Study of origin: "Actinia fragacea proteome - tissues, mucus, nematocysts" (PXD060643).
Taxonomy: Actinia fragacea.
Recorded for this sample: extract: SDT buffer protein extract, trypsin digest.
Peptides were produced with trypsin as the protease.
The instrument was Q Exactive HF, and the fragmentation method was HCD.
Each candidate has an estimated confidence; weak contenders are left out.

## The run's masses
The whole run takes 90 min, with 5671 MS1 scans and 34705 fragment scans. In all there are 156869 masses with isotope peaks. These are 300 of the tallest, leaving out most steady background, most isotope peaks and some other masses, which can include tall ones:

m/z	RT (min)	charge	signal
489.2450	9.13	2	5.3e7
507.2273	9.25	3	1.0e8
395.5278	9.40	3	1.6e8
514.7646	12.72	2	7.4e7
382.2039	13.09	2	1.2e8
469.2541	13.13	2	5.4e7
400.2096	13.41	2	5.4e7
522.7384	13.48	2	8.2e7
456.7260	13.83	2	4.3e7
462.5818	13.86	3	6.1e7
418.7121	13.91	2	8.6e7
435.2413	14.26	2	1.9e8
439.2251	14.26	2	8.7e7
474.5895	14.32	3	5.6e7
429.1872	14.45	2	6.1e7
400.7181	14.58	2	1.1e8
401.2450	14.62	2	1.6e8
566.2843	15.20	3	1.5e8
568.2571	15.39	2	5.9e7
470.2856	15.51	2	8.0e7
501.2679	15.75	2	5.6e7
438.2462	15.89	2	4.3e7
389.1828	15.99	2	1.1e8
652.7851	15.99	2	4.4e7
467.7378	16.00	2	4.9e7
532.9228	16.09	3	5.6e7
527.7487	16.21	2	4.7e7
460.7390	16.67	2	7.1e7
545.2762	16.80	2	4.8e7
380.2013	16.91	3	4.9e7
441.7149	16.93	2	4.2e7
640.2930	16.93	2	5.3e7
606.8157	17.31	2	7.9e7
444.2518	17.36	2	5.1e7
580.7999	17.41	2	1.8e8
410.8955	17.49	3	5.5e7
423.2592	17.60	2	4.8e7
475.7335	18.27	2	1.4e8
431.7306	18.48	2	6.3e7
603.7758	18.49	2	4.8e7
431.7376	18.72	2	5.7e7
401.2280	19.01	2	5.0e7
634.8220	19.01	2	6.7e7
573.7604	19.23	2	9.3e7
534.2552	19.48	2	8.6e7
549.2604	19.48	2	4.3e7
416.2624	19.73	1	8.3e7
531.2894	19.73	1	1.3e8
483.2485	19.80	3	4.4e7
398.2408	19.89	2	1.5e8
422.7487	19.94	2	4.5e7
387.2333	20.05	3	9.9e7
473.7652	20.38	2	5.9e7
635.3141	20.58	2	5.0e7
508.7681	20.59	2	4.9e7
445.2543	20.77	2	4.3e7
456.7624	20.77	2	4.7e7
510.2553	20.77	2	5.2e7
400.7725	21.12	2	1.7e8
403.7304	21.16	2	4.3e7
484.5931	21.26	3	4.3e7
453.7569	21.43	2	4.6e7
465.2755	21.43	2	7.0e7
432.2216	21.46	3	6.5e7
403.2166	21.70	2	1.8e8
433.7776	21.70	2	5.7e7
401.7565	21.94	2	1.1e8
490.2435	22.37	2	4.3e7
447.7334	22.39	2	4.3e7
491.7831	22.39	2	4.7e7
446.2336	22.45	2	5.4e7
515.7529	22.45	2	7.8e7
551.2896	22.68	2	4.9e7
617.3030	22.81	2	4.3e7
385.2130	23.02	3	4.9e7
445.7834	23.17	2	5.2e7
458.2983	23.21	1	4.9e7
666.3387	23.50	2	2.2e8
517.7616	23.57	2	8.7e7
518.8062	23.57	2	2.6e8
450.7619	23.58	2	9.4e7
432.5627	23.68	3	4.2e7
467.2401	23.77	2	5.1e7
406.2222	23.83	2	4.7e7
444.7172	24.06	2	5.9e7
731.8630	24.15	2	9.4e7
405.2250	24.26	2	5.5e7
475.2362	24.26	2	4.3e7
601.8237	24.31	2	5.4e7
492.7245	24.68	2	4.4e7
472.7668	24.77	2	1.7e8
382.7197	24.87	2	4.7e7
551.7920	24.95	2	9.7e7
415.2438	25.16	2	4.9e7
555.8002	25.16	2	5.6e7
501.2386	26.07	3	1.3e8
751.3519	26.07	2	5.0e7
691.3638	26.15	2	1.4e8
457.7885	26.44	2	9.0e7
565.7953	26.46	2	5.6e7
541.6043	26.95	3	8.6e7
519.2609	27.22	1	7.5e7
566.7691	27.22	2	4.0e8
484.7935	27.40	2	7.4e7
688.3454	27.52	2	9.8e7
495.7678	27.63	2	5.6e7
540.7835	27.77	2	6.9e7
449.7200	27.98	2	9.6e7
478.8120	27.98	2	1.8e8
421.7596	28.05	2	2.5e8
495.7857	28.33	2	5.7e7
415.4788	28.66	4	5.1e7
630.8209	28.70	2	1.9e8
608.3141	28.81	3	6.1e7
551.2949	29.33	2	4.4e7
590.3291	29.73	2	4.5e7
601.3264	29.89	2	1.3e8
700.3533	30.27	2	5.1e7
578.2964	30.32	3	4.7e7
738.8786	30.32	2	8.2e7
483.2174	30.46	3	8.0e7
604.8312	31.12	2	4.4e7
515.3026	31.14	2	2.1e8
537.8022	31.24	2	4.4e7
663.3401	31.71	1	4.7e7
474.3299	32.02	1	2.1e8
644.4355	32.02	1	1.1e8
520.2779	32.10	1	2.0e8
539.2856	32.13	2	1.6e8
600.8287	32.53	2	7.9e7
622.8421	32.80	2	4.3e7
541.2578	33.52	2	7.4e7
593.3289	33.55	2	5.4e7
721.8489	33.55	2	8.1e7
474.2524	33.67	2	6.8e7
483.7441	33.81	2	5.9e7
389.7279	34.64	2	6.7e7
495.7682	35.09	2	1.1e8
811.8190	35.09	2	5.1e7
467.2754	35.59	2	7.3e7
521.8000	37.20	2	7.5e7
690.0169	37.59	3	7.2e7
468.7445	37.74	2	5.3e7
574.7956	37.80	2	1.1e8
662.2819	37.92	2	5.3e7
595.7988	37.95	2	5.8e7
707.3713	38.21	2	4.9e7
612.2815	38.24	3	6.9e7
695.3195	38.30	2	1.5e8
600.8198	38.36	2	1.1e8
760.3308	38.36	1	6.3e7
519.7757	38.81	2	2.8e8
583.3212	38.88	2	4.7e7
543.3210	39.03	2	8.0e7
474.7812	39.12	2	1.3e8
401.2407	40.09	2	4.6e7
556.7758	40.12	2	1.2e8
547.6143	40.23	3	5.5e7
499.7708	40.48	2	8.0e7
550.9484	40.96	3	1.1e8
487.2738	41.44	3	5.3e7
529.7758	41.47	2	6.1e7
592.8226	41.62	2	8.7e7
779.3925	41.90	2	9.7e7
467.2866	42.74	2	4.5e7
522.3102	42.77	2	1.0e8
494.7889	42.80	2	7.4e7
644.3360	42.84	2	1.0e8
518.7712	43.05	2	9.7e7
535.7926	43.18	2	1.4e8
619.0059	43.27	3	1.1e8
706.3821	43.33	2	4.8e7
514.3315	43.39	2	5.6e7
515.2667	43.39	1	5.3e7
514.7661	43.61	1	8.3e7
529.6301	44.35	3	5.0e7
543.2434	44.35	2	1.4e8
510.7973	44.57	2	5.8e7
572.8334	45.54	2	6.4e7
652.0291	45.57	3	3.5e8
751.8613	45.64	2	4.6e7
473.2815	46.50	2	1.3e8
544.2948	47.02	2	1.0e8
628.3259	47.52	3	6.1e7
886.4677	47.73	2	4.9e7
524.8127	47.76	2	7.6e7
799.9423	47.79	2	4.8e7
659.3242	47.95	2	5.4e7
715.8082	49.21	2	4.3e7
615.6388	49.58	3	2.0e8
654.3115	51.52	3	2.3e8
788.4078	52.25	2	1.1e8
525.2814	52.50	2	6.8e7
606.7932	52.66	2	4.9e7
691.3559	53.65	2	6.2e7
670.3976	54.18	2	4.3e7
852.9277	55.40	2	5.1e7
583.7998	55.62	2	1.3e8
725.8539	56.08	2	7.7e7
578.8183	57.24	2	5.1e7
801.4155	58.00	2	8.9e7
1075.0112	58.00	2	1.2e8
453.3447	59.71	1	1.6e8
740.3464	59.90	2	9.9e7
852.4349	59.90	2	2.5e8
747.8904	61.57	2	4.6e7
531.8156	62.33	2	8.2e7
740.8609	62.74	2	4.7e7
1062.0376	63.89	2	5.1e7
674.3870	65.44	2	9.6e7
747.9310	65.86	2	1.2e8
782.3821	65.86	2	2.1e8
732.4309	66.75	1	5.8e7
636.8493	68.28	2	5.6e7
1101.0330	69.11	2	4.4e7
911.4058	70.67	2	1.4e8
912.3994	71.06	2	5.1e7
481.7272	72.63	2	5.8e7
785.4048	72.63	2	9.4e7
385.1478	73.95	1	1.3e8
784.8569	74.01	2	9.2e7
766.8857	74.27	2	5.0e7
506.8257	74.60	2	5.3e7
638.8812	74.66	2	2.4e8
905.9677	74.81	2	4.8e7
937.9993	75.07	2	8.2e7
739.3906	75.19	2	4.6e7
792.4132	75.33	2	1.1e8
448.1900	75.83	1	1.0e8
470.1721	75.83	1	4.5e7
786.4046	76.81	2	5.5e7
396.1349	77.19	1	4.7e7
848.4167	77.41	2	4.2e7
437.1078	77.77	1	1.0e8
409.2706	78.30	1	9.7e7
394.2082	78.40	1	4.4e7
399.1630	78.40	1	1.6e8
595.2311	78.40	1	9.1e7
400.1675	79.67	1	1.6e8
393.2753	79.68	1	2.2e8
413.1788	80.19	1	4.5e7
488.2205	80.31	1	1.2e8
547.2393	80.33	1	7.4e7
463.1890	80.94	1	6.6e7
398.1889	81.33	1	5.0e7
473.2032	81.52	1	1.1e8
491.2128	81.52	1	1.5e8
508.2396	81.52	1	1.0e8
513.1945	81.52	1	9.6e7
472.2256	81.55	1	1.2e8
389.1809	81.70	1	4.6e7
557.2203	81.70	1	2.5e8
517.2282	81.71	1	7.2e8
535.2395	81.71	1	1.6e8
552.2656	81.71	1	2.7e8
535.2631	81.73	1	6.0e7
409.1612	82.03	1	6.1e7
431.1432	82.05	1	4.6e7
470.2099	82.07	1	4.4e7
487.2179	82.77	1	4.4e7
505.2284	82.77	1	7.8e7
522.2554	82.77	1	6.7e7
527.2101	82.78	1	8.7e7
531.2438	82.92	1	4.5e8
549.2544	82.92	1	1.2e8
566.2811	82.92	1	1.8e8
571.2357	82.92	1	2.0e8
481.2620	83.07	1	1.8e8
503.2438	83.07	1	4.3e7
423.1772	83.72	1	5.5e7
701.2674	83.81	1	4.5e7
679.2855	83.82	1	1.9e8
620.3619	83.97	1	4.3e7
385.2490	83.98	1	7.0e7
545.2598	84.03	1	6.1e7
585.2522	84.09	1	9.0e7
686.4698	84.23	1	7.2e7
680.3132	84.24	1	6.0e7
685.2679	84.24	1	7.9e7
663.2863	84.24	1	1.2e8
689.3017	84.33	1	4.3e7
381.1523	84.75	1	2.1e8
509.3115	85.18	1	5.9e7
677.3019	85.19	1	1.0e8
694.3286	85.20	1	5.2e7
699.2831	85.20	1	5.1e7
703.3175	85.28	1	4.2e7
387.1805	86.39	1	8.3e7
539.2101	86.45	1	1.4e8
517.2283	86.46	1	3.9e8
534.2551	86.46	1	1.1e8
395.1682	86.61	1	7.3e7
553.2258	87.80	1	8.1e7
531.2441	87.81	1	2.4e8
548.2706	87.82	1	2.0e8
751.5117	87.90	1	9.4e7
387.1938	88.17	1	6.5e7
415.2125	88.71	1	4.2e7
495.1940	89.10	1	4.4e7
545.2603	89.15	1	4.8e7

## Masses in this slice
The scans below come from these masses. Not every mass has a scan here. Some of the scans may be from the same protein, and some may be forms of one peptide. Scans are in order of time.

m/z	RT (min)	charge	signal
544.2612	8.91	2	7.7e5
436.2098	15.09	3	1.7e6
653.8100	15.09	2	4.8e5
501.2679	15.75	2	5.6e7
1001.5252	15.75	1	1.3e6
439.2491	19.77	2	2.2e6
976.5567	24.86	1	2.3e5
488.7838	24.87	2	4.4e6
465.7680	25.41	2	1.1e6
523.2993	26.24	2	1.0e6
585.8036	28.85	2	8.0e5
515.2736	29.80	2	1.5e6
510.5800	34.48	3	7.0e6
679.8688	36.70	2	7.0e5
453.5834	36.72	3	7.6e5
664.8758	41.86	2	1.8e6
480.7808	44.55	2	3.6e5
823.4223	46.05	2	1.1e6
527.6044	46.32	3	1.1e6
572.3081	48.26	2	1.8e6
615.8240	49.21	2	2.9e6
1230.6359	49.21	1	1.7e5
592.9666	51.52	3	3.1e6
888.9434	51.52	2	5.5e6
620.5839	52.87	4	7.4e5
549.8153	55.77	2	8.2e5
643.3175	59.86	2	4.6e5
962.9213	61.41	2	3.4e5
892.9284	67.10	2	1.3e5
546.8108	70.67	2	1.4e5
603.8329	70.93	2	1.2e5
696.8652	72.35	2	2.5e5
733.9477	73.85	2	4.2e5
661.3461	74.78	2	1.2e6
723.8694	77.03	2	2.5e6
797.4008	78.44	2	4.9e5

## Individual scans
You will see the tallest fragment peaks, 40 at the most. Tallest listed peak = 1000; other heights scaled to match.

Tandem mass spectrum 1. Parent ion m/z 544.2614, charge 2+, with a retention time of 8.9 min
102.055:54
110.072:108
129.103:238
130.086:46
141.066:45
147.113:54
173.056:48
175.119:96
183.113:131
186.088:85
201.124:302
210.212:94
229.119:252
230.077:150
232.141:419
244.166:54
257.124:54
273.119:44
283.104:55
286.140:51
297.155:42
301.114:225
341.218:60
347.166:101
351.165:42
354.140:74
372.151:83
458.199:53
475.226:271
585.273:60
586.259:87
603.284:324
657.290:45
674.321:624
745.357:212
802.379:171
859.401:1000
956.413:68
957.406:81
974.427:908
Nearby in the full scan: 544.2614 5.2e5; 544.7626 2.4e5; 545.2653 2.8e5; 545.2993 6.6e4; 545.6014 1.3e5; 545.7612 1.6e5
Assigned peaks:
y1 175.12
y2 232.14
y3 347.17
y4 475.23
y5 603.28
y6 674.32
y7 745.36
y8 802.38
y9 859.40
y10 974.43
b2 229.12
b3 286.14
y4-NH3 458.20
y5-H2O 585.27
y5-NH3 586.26
y6-NH3 657.29
y10-H2O 956.41
y10-NH3 957.41
a2 201.12
internal DG 173.06
internal GGA 186.09
internal DGG 230.08
internal QQ 257.12
internal QDG 301.11
internal QQD 372.15
Top hit: IDGGAAQQDGR (confident)

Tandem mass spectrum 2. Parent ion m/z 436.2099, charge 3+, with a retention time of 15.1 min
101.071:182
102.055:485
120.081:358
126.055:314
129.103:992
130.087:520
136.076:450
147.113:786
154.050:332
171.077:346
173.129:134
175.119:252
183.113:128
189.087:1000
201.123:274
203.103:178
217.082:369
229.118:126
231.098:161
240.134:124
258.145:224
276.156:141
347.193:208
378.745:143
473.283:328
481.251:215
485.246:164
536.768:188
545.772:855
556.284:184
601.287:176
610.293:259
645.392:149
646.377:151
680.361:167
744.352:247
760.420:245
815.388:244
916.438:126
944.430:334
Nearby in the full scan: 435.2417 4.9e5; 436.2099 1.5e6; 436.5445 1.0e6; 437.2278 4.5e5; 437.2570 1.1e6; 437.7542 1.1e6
Assigned peaks:
y1 147.11
y2 276.16
y3 347.19
y8^2 481.25
y9^2 545.77
y10^2 610.29
b2 217.08
y1-H2O 129.10
y1-NH3 130.09
y2-H2O 258.15
y9-H2O^2 536.77
y10-H2O^2 601.29
a2 189.09
internal TE-CO 203.10
internal TE 231.10
Imm-E 102.06
Top hit: SEEDRLTEAEK (confident)

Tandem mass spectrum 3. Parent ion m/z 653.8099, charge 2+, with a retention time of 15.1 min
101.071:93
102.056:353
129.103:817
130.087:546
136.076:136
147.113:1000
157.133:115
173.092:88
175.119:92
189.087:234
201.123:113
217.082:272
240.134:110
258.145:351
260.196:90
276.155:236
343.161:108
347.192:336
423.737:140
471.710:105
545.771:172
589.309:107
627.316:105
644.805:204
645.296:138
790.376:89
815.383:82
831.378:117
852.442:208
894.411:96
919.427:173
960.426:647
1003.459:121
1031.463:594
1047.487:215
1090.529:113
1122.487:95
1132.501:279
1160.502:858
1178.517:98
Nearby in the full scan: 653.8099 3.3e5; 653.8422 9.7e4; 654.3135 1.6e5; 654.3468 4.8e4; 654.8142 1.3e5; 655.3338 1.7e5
The same neutral mass as scan 2, at another charge and at about the same time. The peaks in common include scan 2's b2, y1, y2, y3 and y9^2.
Assigned peaks:
y1 147.11
y2 276.16
y3 347.19
y7^2 423.74
y9 1090.53
y9^2 545.77
b2 217.08
b7 831.38
b8 960.43
b9 1031.46
b10 1160.50
y1-H2O 129.10
y1-NH3 130.09
y2-H2O 258.15
b8-H2O^2 471.71
a2 189.09
prec-H2O^2 644.81
prec-NH3^2 645.30
Imm-E 102.06
Top hit: SEEDRLTEAEK (confident)

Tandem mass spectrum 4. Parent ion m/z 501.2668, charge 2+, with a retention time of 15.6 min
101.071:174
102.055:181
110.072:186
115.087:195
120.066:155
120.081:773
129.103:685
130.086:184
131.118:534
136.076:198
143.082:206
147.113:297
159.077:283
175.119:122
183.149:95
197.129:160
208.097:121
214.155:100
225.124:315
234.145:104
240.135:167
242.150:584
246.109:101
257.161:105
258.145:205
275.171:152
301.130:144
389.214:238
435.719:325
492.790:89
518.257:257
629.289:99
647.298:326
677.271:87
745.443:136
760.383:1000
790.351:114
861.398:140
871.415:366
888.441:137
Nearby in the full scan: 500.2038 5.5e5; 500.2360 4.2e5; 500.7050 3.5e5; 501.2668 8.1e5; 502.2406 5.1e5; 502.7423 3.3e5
Assigned peaks:
y1 147.11
y2 275.17
y3 389.21
y4 518.26
y5 647.30
y6 760.38
y7 888.44
b2 242.15
y1-H2O 129.10
y1-NH3 130.09
y2-H2O 257.16
y2-NH3 258.15
y5-H2O 629.29
y7-NH3 871.42
y7-H2O^2 435.72
b2-NH3 225.12
a2 214.16
Imm-Q 101.07
Imm-E 102.06
Top hit: IQLEENQK (confident)

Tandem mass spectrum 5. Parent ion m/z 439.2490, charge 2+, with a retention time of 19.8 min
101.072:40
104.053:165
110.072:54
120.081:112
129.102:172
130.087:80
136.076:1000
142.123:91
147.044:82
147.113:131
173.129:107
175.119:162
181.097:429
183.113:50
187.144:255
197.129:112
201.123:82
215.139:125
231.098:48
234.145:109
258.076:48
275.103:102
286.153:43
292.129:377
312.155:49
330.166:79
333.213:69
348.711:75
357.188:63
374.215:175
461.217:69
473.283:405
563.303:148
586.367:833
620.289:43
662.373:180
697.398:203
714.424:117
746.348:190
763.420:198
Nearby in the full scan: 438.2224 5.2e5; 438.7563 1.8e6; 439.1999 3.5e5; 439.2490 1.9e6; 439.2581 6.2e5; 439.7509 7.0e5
Assigned peaks:
y1 175.12
y3 374.22
y4 473.28
y5 586.37
y6 714.42
b2 292.13
y2-NH3 286.15
y3-NH3 357.19
y6-NH3 697.40
b2-NH3 275.10
Imm-Q 101.07
Imm-Y 136.08
Top hit: YQIVAQR (confident)

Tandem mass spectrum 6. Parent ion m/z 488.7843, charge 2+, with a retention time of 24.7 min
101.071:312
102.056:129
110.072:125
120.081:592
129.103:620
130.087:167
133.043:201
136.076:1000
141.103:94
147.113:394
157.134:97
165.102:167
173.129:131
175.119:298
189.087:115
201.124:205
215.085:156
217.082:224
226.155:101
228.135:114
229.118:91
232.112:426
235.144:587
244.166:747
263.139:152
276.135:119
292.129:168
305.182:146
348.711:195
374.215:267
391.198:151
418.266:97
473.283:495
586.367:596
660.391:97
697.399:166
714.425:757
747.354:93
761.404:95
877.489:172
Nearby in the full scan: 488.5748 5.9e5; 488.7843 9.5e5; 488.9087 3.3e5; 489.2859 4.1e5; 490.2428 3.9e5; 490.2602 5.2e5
Against scan 5, this peptide measures about 99.07 Da heavier. Shared peaks include that scan's y1, y3, y4, y5 and y6. Moved by the same mass: that scan's b2 to 391.20 (b3 here).
Assigned peaks:
y1 175.12
y3 374.22
y4 473.28
y5 586.37
y6 714.43
y7 877.49
b2 263.14
b3 391.20
y6-NH3 697.40
a2 235.14
internal YQ 292.13
Imm-Q 101.07
Imm-Y 136.08
Top hit: VYQIVAQR (confident)

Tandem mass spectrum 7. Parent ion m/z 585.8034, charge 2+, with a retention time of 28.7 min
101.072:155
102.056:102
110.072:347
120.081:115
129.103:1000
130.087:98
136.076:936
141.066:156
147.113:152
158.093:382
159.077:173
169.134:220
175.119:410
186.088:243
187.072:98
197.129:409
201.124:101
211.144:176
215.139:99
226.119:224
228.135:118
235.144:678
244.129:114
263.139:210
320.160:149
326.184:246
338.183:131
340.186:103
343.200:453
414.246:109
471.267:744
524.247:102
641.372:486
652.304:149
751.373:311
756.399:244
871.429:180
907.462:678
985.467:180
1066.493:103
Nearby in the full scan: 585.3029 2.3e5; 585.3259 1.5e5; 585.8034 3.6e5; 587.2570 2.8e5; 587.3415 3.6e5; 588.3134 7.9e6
Assigned peaks:
y1 175.12
y2 338.18
y4 524.25
y5 652.30
y6 751.37
y8 907.46
b2 263.14
b3 320.16
y1-NH3 158.09
a2 235.14
Imm-Q 101.07
Imm-E 102.06
Imm-Y 136.08
Top hit: YVGVVQGEYR at M+1 (confident)

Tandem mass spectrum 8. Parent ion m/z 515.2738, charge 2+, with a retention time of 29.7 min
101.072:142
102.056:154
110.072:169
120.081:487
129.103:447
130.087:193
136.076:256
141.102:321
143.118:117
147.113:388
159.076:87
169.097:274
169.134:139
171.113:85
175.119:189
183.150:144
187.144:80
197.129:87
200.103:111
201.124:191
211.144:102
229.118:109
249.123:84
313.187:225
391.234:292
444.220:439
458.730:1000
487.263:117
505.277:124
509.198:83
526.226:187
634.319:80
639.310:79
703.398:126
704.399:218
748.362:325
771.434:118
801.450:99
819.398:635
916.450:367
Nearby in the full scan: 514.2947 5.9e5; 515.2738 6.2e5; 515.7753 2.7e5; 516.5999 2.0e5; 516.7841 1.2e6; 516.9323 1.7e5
Assigned peaks:
y1 147.11
y3 391.23
y4 505.28
y5 634.32
y6 748.36
y7 819.40
y8 916.45
y8^2 458.73
b2 211.14
b6 639.31
y1-H2O 129.10
y1-NH3 130.09
y4-H2O 487.26
a2 183.15
internal PA-CO 141.10
internal PA 169.10
internal PANEN 526.23
Imm-E 102.06
Imm-F 120.08
Top hit: IPANENPFK (confident)

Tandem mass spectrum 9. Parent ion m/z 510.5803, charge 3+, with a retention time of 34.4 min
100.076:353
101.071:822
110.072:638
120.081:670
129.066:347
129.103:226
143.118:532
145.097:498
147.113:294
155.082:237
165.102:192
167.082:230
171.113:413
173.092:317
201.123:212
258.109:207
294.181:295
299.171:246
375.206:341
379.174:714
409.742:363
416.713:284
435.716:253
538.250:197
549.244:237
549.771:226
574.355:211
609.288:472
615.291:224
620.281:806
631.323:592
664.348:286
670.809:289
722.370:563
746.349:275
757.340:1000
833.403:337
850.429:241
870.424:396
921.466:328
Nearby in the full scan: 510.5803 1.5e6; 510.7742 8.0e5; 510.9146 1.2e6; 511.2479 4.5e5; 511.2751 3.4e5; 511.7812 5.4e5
Assigned peaks:
y4 549.24
y5 620.28
y6 757.34
y6^2 379.17
y7 870.42
y7^2 435.72
y9^2 549.77
y10^2 615.29
b2 173.09
y11-NH3^2 670.81
b2-H2O 155.08
a2 145.10
Imm-Q 101.07
Imm-H 110.07
Top hit: ATQMDIIHAENMR (confident)

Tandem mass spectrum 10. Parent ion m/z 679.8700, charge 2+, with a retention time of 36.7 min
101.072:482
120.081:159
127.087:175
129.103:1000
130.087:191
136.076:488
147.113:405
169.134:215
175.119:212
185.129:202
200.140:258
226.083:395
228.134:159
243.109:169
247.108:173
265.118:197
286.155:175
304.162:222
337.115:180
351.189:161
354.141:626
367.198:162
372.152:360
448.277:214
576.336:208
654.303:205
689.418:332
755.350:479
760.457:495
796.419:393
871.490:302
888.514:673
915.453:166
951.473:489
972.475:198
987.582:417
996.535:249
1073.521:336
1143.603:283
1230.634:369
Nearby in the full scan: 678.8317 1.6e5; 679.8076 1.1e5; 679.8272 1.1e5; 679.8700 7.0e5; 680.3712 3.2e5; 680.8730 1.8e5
Assigned peaks:
y1 147.11
y3 367.20
y8 796.42
y10 996.54
y11 1143.60
y12 1230.63
y1-H2O 129.10
y1-NH3 130.09
Imm-F 120.08
Imm-Y 136.08
Top hit: KSFSISTGALGYK (confident)
Probably mixed in: ENQVQALQTSLK (2+), giving b3 372.15, y4 448.28, y5 576.34, y6 689.42, y7 760.46, y8 888.51, y9 987.58

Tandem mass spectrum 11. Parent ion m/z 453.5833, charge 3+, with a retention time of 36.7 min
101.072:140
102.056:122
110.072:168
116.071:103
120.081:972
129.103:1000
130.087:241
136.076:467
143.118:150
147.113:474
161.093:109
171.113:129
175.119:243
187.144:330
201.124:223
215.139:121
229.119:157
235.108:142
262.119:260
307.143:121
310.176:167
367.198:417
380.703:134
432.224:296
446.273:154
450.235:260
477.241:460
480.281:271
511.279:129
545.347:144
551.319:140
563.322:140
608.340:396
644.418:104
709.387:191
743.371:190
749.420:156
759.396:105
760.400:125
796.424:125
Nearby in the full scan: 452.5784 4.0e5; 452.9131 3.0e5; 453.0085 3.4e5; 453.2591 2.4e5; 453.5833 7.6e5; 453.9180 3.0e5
Same neutral mass as scan 10, at another charge and at about the same time. Recurring here: scan 10's y1, y3 and y8.
Assigned peaks:
y1 147.11
y2 310.18
y3 367.20
y4 480.28
y5 551.32
y6 608.34
y7 709.39
y8 796.42
b4 450.24
b5 563.32
y1-H2O 129.10
y1-NH3 130.09
b4-H2O 432.22
internal LG-CO 143.12
internal LG 171.11
internal SI 201.12
internal SF 235.11
Imm-F 120.08
Imm-Y 136.08
Top hit: KSFSISTGALGYK (confident)

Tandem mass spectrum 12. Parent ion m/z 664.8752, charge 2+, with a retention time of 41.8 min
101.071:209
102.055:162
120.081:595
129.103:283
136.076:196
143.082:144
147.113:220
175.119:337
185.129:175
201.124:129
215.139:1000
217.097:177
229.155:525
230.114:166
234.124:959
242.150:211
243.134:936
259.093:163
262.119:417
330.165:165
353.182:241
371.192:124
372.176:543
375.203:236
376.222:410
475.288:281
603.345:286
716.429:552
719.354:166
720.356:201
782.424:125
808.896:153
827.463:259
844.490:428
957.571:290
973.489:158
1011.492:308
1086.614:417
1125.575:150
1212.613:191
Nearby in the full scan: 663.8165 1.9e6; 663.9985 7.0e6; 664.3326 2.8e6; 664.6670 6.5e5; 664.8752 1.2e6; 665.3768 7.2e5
Assigned peaks:
y1 147.11
y3 376.22
y4 475.29
y5 603.35
y6 716.43
y7 844.49
y8 957.57
y9 1086.61
b2 243.13
b3 372.18
y1-H2O 129.10
y7-NH3 827.46
a2 215.14
internal VT 201.12
internal TQ 230.11
internal LQ 242.15
internal EE 259.09
internal ELQ-H2O 353.18
internal ELQ 371.19
Imm-Q 101.07
Imm-E 102.06
Top hit: LEELQLQVTQK (confident)

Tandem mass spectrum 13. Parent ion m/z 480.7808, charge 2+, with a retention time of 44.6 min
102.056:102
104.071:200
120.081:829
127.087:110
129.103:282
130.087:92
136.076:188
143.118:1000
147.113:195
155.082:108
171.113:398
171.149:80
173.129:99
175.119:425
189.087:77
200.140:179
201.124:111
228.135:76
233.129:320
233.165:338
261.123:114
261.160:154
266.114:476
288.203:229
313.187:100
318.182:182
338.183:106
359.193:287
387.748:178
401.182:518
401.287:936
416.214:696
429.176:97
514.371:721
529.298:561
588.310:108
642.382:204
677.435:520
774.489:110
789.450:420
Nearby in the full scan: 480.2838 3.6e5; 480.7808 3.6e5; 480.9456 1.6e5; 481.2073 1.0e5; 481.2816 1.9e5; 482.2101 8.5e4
Assigned peaks:
y1 175.12
y2 288.20
y3 401.29
y4 514.37
y5 677.44
y6 774.49
y6^2 387.75
b3-H2O 266.11
b4-H2O 429.18
a1 102.06
Imm-Y 136.08
Top hit: EGPYIILR (confident)

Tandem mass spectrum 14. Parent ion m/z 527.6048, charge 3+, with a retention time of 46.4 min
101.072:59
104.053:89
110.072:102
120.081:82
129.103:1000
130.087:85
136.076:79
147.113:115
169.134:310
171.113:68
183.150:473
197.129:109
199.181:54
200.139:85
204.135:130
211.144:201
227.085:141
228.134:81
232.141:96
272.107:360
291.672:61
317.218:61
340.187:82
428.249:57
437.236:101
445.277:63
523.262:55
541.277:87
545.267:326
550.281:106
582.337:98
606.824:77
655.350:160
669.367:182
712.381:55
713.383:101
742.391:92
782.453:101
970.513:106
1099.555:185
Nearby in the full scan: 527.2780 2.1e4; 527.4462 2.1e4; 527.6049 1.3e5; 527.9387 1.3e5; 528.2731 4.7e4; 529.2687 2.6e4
Assigned peaks:
y1 147.11
y2 204.14
y3 317.22
y4 445.28
y5 582.34
y5^2 291.67
y6 669.37
y7 782.45
y9 970.51
y10 1099.56
y10^2 550.28
y11^2 606.82
y12^2 655.35
y12^3 437.24
b2 272.11
y1-H2O 129.10
y1-NH3 130.09
y4-NH3 428.25
y10-H2O^2 541.28
internal PIE 340.19
Imm-Q 101.07
Imm-M 104.05
Imm-H 110.07
Top hit: C(pyrocam)KPIEGMLSHQLGK (leaning)

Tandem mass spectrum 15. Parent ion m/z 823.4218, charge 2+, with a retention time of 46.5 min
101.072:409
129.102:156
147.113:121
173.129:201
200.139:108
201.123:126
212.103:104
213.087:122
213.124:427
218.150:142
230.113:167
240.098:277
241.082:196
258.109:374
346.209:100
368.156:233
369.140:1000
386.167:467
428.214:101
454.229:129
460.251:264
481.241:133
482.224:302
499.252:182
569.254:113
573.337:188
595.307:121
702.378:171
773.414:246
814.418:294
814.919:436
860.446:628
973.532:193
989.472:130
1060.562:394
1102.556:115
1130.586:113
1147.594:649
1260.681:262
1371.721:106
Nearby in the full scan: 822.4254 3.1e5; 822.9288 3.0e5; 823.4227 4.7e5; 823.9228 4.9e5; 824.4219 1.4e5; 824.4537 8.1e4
Assigned peaks:
y1 147.11
y2 218.15
y3 346.21
y4 460.25
y5 573.34
y6 702.38
y7 773.41
y8 860.45
y9 973.53
y10 1060.56
y11 1147.59
y12 1260.68
b2 258.11
b3 386.17
b4 499.25
y1-H2O 129.10
y2-H2O 200.14
y2-NH3 201.12
y13-NH3 1371.72
b2-H2O 240.10
b2-NH3 241.08
b3-H2O 368.16
b3-NH3 369.14
b4-H2O 481.24
b4-NH3 482.22
b5-NH3 569.25
a1 101.07
a2 230.11
prec-H2O^2 814.42
internal AELN 428.21
prec-H2O^2 M+1 814.92
Top hit: QEQLSSLSAELNQAK (confident)

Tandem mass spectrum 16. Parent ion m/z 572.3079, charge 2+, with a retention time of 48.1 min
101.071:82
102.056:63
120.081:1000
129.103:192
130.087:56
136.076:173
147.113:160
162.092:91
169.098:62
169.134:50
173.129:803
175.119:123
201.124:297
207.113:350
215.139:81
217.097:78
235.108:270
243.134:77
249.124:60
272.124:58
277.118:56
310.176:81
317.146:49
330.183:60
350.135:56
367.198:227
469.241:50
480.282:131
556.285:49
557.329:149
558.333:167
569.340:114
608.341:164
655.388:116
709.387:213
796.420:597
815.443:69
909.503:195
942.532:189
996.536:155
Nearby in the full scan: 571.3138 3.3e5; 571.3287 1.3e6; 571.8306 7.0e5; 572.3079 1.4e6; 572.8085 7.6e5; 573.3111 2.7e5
Relative to scan 10, the neutral mass is about 215.12 Da lighter. Recurring here: scan 10's y1, y3, y8 and y10.
Assigned peaks:
y1 147.11
y2 310.18
y3 367.20
y4 480.28
y6 608.34
y7 709.39
y8 796.42
y9 909.50
y10 996.54
b2 235.11
y1-H2O 129.10
y1-NH3 130.09
b2-H2O 217.10
b3-H2O 330.18
a2 207.11
internal SI-CO 173.13
internal SI 201.12
internal STGA 317.15
Imm-F 120.08
Imm-Y 136.08
Top hit: FSISTGALGYK (confident)

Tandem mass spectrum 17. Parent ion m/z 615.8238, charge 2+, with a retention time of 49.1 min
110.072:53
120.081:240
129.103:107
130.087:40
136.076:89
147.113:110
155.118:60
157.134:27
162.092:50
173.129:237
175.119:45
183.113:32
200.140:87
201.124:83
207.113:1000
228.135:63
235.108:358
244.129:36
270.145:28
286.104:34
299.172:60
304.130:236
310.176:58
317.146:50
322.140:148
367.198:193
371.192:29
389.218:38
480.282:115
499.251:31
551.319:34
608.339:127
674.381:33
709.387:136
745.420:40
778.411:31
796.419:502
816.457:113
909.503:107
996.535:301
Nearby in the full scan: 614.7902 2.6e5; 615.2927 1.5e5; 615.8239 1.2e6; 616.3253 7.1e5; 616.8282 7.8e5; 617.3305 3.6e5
Relative to scan 16, the neutral mass is about 87.03 Da heavier. The peaks in common include that scan's y2, y3, y4, y6, y7, y8, y9 and y10. Shifted by that mass: that scan's b2 to 322.14 (b3 here).
Assigned peaks:
y1 147.11
y2 310.18
y3 367.20
y4 480.28
y5 551.32
y6 608.34
y7 709.39
y8 796.42
y9 909.50
y10 996.54
b2 235.11
b3 322.14
y1-H2O 129.10
y1-NH3 130.09
y8-H2O 778.41
b3-H2O 304.13
a2 207.11
internal SI-CO 173.13
internal SI-H2O 183.11
internal SI 201.12
internal GALG 299.17
internal STGA 317.15
Imm-F 120.08
Imm-Y 136.08
Top hit: SFSISTGALGYK (confident)

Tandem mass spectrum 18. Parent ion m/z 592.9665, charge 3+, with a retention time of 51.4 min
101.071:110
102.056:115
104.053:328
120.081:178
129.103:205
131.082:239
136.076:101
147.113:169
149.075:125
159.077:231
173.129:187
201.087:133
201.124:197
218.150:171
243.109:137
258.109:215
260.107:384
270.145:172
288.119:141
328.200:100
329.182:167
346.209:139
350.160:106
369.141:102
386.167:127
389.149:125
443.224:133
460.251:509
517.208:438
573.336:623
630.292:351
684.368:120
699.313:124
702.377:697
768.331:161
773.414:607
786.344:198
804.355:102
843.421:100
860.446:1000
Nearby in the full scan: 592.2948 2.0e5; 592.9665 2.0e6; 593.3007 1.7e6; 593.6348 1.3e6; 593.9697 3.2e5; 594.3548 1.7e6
Relative to scan 15, this peptide measures about 131.05 Da heavier. Shared peaks include scan 15's y1, y2, y3, y4, y5, y6, y7 and y8. Moved by the same mass: that scan's b2 to 389.15 (b3 here), b3 to 517.21 (b4 here), b4 to 630.29 (b5 here).
Assigned peaks:
y1 147.11
y2 218.15
y3 346.21
y4 460.25
y5 573.34
y6 702.38
y7 773.41
y8 860.45
b2 260.11
b3 389.15
b4 517.21
b5 630.29
b7 804.36
y1-H2O 129.10
y2-NH3 201.12
y3-H2O 328.20
y3-NH3 329.18
y4-NH3 443.22
y6-H2O 684.37
y8-NH3 843.42
b6-H2O 699.31
b7-H2O 786.34
internal SA-CO 131.08
internal SA 159.08
internal AE 201.09
internal NQ 243.11
internal QE 258.11
internal SAE 288.12
internal QEQ 386.17
Imm-Q 101.07
Imm-E 102.06
Imm-M 104.05
Top hit: MQEQLSSLSAELNQAK (confident)

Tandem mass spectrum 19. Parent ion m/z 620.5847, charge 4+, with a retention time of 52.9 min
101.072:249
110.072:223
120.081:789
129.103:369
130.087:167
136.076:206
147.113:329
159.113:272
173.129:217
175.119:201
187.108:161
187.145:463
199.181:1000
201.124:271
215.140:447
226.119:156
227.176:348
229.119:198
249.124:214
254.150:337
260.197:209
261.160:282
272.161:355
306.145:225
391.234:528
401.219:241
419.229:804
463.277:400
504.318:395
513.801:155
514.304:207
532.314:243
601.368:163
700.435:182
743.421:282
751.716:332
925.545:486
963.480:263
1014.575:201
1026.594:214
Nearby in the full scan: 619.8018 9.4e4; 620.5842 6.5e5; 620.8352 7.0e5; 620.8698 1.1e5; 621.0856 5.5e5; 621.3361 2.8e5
Assigned peaks:
y1 147.11
y2 260.20
y20^3 751.72
b2 227.18
y1-H2O 129.10
y1-NH3 130.09
a2 199.18
Imm-Q 101.07
Imm-H 110.07
Top hit: IISVNDKNLEDVTHEDAVQVLK (tentative)

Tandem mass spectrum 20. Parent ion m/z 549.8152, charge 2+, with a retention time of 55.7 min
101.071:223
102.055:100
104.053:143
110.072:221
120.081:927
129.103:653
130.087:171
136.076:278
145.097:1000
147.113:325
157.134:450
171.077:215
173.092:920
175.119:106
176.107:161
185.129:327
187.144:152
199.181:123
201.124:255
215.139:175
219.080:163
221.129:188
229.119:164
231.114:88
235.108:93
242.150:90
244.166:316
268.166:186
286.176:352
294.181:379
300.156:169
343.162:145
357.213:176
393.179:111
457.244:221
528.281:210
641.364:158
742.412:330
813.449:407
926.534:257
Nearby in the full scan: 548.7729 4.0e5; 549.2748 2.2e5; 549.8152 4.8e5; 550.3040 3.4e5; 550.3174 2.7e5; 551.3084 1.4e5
Assigned peaks:
y1 147.11
y2 294.18
y3 457.24
y4 528.28
y5 641.36
y6 742.41
y7 813.45
y8 926.53
b2 173.09
b3 286.18
b4 357.21
y1-H2O 129.10
y1-NH3 130.09
b3-H2O 268.17
a2 145.10
internal AL-CO 157.13
internal AL 185.13
internal TL-CO 187.14
internal TL 215.14
internal AY 235.11
Imm-F 120.08
Imm-Y 136.08
Top hit: TALATLAYFK (confident)

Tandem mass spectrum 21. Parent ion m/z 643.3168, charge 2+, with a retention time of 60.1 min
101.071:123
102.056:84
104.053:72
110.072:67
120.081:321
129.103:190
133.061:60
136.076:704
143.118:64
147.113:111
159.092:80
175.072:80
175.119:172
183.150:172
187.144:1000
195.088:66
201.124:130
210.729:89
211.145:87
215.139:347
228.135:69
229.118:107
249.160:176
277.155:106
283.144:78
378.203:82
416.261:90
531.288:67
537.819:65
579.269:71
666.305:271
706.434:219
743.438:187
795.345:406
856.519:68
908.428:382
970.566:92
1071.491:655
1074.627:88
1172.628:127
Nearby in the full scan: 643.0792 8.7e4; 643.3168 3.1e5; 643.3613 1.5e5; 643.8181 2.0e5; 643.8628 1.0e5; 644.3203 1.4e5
Assigned peaks:
y1 175.12
y4 579.27
y5 666.31
y6 795.35
y7 908.43
y8 1071.49
b2 215.14
b3 378.20
a2 187.14
internal IY-CO 249.16
internal IY 277.16
Imm-E 102.06
Imm-M 104.05
Imm-Y 136.08
Imm-W 159.09
Top hit: TIYLESWMSR (confident)

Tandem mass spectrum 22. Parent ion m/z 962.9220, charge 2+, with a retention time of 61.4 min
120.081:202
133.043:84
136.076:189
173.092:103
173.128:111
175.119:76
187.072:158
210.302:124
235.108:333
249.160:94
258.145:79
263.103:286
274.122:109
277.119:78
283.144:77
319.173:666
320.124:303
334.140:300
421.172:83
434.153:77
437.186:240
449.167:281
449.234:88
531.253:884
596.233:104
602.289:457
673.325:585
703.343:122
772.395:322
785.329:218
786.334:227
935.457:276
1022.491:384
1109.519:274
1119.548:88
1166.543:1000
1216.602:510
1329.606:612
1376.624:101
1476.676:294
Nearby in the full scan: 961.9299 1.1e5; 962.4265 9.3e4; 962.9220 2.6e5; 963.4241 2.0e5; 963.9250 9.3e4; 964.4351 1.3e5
Assigned peaks:
y1 175.12
y3 319.17
y5 531.25
y6 602.29
y7 673.33
y8 772.40
y9 935.46
y10 1022.49
y11 1109.52
y12 1166.54
y13 1329.61
y14 1476.68
b2 263.10
b3 320.12
b4 449.17
b5 596.23
a2 235.11
a4 421.17
internal GE 187.07
internal EF 277.12
internal FGE 334.14
Imm-F 120.08
Imm-Y 136.08
Top hit: DFGEFYGSSYVAAPDGSR (confident)

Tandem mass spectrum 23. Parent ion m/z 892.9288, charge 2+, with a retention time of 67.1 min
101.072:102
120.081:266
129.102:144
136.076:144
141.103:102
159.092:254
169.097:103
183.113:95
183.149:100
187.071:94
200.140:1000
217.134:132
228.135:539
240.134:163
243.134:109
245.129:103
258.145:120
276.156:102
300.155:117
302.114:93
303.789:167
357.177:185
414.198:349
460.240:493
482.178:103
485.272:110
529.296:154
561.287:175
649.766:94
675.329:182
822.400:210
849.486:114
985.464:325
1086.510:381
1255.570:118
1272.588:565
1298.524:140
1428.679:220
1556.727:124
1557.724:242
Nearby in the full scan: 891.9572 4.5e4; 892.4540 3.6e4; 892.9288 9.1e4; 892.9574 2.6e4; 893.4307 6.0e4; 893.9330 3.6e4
Assigned peaks:
y2 276.16
y4 460.24
y5 561.29
y6 675.33
y7 822.40
y8 985.46
y9 1086.51
y10 1272.59
y12 1428.68
y13 1557.72
b2 228.14
b3 357.18
b4 414.20
y1-H2O 129.10
y2-H2O 258.15
y10-NH3 1255.57
a2 200.14
internal EG 187.07
internal IE 243.13
internal IEG 300.16
Imm-F 120.08
Imm-Y 136.08
Imm-W 159.09
Top hit: NIEGVWTYFNTPSEK (confident)

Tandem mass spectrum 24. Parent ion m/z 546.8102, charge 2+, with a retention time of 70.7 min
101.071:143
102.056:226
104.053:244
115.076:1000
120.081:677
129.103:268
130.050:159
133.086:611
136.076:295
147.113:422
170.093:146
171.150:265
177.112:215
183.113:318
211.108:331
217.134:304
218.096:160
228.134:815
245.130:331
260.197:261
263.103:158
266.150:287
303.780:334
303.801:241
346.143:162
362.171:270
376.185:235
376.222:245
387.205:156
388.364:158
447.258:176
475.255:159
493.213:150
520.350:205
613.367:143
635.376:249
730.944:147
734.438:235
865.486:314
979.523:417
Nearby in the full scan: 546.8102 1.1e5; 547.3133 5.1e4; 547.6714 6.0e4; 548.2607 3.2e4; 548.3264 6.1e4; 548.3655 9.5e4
Assigned peaks:
y1 147.11
y2 260.20
y4 520.35
y5 635.38
y7 865.49
y8 979.52
b2 228.13
y1-H2O 129.10
b2-NH3 211.11
internal MVD 346.14
internal VDF 362.17
internal DFL 376.19
internal VDFL 475.26
internal MVDF 493.21
Imm-M 104.05
Imm-F 120.08
Top hit: INMVDFLIK (confident)

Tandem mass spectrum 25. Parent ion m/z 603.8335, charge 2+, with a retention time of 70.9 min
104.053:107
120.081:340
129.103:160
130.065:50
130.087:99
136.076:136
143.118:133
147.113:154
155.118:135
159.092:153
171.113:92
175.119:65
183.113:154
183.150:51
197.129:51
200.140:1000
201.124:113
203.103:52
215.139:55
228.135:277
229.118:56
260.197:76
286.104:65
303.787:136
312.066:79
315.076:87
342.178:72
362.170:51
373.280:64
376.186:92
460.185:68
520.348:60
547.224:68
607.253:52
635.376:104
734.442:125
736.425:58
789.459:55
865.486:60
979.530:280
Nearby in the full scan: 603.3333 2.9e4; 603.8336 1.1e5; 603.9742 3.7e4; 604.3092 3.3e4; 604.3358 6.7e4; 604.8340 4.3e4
Compared with scan 24, the neutral mass is about 114.05 Da heavier. The peaks in common include scan 24's y1, y2, y4, y5, y7 and y8. Shifted by that mass: scan 24's b2 to 342.18 (b3 here).
Assigned peaks:
y1 147.11
y2 260.20
y3 373.28
y4 520.35
y5 635.38
y6 734.44
y7 865.49
y8 979.53
b2 228.14
b3 342.18
y1-H2O 129.10
y1-NH3 130.09
a2 200.14
internal VDF 362.17
internal DFL 376.19
internal NMVD 460.19
Imm-M 104.05
Imm-F 120.08
Top hit: NINMVDFLIK (confident)

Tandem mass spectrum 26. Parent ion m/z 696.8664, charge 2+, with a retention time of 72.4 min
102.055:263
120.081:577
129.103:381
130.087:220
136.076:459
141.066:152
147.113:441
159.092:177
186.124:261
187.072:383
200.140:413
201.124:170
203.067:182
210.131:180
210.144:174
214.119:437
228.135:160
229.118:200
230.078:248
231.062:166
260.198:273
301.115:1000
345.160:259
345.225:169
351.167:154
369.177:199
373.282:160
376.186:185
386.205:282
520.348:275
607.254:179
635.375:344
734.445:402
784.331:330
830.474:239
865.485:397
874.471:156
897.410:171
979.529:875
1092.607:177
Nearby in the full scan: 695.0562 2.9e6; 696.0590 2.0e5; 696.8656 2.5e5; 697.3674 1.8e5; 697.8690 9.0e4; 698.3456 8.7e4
Relative to scan 25, the neutral mass is about 186.07 Da heavier. Shared peaks include that scan's y1, y2, y3, y4, y5, y6, y7 and y8.
Assigned peaks:
y1 147.11
y2 260.20
y3 373.28
y4 520.35
y5 635.38
y6 734.45
y7 865.49
y8 979.53
y9 1092.61
b2 187.07
b3 301.12
y1-H2O 129.10
y1-NH3 130.09
internal NI-CO 200.14
internal NI 228.14
internal DN 230.08
internal NMV 345.16
internal DFL 376.19
Imm-F 120.08
Top hit: ADNINMVDFLIK (confident)

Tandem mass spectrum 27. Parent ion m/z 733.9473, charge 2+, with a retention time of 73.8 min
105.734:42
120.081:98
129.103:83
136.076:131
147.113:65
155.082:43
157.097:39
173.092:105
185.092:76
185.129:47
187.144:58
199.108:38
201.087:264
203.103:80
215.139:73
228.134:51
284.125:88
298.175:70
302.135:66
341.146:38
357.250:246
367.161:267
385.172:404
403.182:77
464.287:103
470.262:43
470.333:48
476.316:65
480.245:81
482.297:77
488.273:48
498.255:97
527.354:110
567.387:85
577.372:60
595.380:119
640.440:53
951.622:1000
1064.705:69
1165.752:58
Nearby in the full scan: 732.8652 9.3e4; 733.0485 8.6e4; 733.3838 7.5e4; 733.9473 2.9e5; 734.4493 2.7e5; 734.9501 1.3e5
Assigned peaks:
y1 147.11
y3 357.25
y4 470.33
y5 527.35
y6 640.44
y9 951.62
y9^2 476.32
y10 1064.71
y11 1165.75
b2 201.09
b3 302.14
b4 403.18
y1-H2O 129.10
b3-H2O 284.13
b4-H2O 385.17
b5-H2O 498.26
a2 173.09
internal TT-H2O 185.09
internal TI-CO 187.14
internal PT 199.11
internal TT 203.10
internal TI 215.14
internal PTILG 482.30
internal PTILGL 595.38
Top hit: AETTIPTILGLPLK (confident)

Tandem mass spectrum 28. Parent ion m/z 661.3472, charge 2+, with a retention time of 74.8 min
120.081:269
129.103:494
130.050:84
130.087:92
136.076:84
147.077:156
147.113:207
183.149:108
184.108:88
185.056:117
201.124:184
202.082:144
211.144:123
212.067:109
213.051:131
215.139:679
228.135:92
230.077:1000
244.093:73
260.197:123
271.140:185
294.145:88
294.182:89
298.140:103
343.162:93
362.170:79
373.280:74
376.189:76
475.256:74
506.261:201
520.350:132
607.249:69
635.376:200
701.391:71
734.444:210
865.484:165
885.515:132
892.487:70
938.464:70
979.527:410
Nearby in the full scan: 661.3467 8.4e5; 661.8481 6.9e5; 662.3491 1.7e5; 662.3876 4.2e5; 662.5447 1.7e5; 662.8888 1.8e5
Compared with scan 26, this peptide measures about 71.04 Da lighter. Shared peaks include that scan's y1, y2, y3, y4, y5, y6, y7 and y8. Shifted by that mass: that scan's b3 to 230.08 (b2 here).
Assigned peaks:
y1 147.11
y2 260.20
y3 373.28
y4 520.35
y5 635.38
y6 734.44
y7 865.48
y8 979.53
b2 230.08
b3 343.16
y1-H2O 129.10
y1-NH3 130.09
b2-H2O 212.07
b2-NH3 213.05
a2 202.08
internal NI 228.14
internal VDF 362.17
internal DFL 376.19
internal VDFL 475.26
Imm-F 120.08
Top hit: DNINMVDFLIK (confident)

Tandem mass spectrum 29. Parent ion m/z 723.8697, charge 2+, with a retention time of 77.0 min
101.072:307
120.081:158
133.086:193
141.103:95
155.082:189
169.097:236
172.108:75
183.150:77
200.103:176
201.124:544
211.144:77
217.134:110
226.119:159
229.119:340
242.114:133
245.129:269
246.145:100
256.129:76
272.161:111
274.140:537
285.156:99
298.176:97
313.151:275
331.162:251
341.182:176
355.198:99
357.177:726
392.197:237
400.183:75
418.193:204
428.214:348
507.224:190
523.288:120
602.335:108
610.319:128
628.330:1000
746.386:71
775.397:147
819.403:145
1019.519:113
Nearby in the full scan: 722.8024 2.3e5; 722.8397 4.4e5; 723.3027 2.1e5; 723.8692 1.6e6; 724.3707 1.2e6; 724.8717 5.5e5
Assigned peaks:
y3 274.14
y4 331.16
y5 418.19
y7 628.33
y8 775.40
y10 1019.52
b2 229.12
b3 357.18
b4 428.21
b7 819.40
y3-H2O 256.13
y4-H2O 313.15
y5-H2O 400.18
y7-H2O 610.32
a2 201.12
internal AP-CO 141.10
internal GP 155.08
internal AP 169.10
internal QA-CO 172.11
internal PL-CO 183.15
internal QA 200.10
internal PL 211.14
internal PF-CO 217.13
internal GPA 226.12
internal SGP 242.11
internal PF 245.13
internal PLS 298.18
internal PLSG 355.20
internal PFF 392.20
internal PLSGPA 523.29
internal PFFPL 602.34
Imm-Q 101.07
Imm-F 120.08
Top hit: DIQAPFFPLSGPAS (confident)

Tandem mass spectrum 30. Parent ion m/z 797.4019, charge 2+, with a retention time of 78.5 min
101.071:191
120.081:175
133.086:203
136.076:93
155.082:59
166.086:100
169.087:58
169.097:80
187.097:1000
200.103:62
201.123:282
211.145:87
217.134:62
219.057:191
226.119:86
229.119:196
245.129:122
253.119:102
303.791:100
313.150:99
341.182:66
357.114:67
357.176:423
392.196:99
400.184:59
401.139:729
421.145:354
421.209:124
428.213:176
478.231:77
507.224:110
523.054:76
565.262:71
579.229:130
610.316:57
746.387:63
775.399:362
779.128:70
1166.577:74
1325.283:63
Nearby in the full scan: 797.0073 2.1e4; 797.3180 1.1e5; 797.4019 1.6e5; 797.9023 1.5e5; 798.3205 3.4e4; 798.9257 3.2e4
Relative to scan 29, the neutral mass is about 147.06 Da heavier. Recurring here: scan 29's b2, b3 and b4. Shifted by that mass: that scan's y3 to 421.21 (y4 here), y4 to 478.23 (y5 here), y5 to 565.26 (y6 here), y7 to 775.40 (y8 here).
Assigned peaks:
y1 166.09
y2 253.12
y4 421.21
y5 478.23
y6 565.26
y8 775.40
b2 229.12
b3 357.18
b4 428.21
a2 201.12
internal GPA 226.12
internal SGPA 313.15
internal PFF 392.20
Imm-Q 101.07
Imm-F 120.08
Top hit: DIQAPFFPLSGPASF (confident)

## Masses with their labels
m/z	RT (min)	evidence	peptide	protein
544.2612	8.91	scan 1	IDGGAAQQDGR	Disks large homolog 1-like isoform X1 (A0A6P8HAY6)
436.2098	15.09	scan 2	SEEDRLTEAEK	a variant or close relative of Radixin-like (A0A6P8IQI0)
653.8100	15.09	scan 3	SEEDRLTEAEK	a variant or close relative of Radixin-like (A0A6P8IQI0)
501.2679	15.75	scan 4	IQLEENQK	Radixin-like (A0A6P8IQI0)
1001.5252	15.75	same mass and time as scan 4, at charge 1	IQLEENQK	Radixin-like (A0A6P8IQI0)
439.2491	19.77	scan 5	YQIVAQR	Uncharacterized protein LOC116300680 isoform X1 (A0A6P8IFD1)
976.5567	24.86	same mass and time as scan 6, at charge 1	VYQIVAQR	Uncharacterized protein LOC116300680 isoform X1 (A0A6P8IFD1)
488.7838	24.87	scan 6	VYQIVAQR	Uncharacterized protein LOC116300680 isoform X1 (A0A6P8IFD1)
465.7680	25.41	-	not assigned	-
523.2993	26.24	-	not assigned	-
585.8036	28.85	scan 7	YVGVVQGEYR at M+1	Uncharacterized protein LOC116300680 isoform X1 (A0A6P8IFD1)
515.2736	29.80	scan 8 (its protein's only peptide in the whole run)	IPANENPFK	Guanine nucleotide-binding protein subunit gamma (A0A6P8JEE8) (rests on one peptide)
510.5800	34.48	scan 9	ATQMDIIHAENMR	Radixin-like (A0A6P8IQI0)
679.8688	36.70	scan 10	KSFSISTGALGYK	Uncharacterized protein LOC116300680 isoform X1 (A0A6P8IFD1)
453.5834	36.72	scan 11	KSFSISTGALGYK	Uncharacterized protein LOC116300680 isoform X1 (A0A6P8IFD1)
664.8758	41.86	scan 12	LEELQLQVTQK	Radixin-like (A0A6P8IQI0)
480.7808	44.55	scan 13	EGPYIILR	Uncharacterized protein LOC116300680 isoform X1 (A0A6P8IFD1)
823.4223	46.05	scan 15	QEQLSSLSAELNQAK	Radixin-like (A0A6P8IQI0)
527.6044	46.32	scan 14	C(pyrocam)KPIEGMLSHQLGK (uncertain)	Proliferation-associated protein 2G4-like (A0A6P8HDR9), if the peptide is right
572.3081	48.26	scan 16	FSISTGALGYK	Uncharacterized protein LOC116300680 isoform X1 (A0A6P8IFD1)
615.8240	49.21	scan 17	SFSISTGALGYK	Uncharacterized protein LOC116300680 isoform X1 (A0A6P8IFD1)
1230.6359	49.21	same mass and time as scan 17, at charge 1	SFSISTGALGYK	Uncharacterized protein LOC116300680 isoform X1 (A0A6P8IFD1)
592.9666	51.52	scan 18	MQEQLSSLSAELNQAK	Radixin-like (A0A6P8IQI0)
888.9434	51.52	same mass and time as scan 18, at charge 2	MQEQLSSLSAELNQAK	Radixin-like (A0A6P8IQI0)
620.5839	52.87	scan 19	IISVNDKNLEDVTHEDAVQVLK (uncertain)	Disks large homolog 1-like isoform X1 (A0A6P8HAY6), if the peptide is right
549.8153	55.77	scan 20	TALATLAYFK	Uncharacterized protein LOC116300680 isoform X1 (A0A6P8IFD1)
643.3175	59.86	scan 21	TIYLESWMSR	Uncharacterized protein LOC116300680 isoform X1 (A0A6P8IFD1)
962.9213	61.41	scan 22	DFGEFYGSSYVAAPDGSR	Beta-ureidopropionase (A0A6P8HIQ9)
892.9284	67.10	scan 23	NIEGVWTYFNTPSEK	Uncharacterized protein LOC116300680 isoform X1 (A0A6P8IFD1)
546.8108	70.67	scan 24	INMVDFLIK	Uncharacterized protein LOC116300680 isoform X1 (A0A6P8IFD1)
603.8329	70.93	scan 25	NINMVDFLIK	Uncharacterized protein LOC116300680 isoform X1 (A0A6P8IFD1)
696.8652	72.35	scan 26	ADNINMVDFLIK	Uncharacterized protein LOC116300680 isoform X1 (A0A6P8IFD1)
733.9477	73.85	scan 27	AETTIPTILGLPLK	Uncharacterized protein LOC116300680 isoform X1 (A0A6P8IFD1)
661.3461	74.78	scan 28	DNINMVDFLIK	Uncharacterized protein LOC116300680 isoform X1 (A0A6P8IFD1)
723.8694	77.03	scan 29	DIQAPFFPLSGPAS	Uncharacterized protein LOC116300680 isoform X1 (A0A6P8IFD1)
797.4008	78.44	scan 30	DIQAPFFPLSGPASF	Uncharacterized protein LOC116300680 isoform X1 (A0A6P8IFD1)

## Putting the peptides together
- Scans 2, 3, 4, 9, 12, 15 and 18: 6 peptides of Radixin-like (LOC116303168, A0A6P8IQI0, Actinia tenebrosa) or of its close relatives.
- Scans 5, 6, 7, 10, 11, 13, 16, 17, 20, 21, 23, 24, 25, 26, 27, 28, 29 and 30: 17 peptides of Uncharacterized protein LOC116300680 isoform X1 (LOC116300680, A0A6P8IFD1, Actinia tenebrosa). These scans cover residues 796-807, 825-838, 986-1000, 1013-1020, 1059-1071, 1578-1592, 1604-1613, 1734-1743, 1842-1851 and 4449-4456 of its 4885 residues.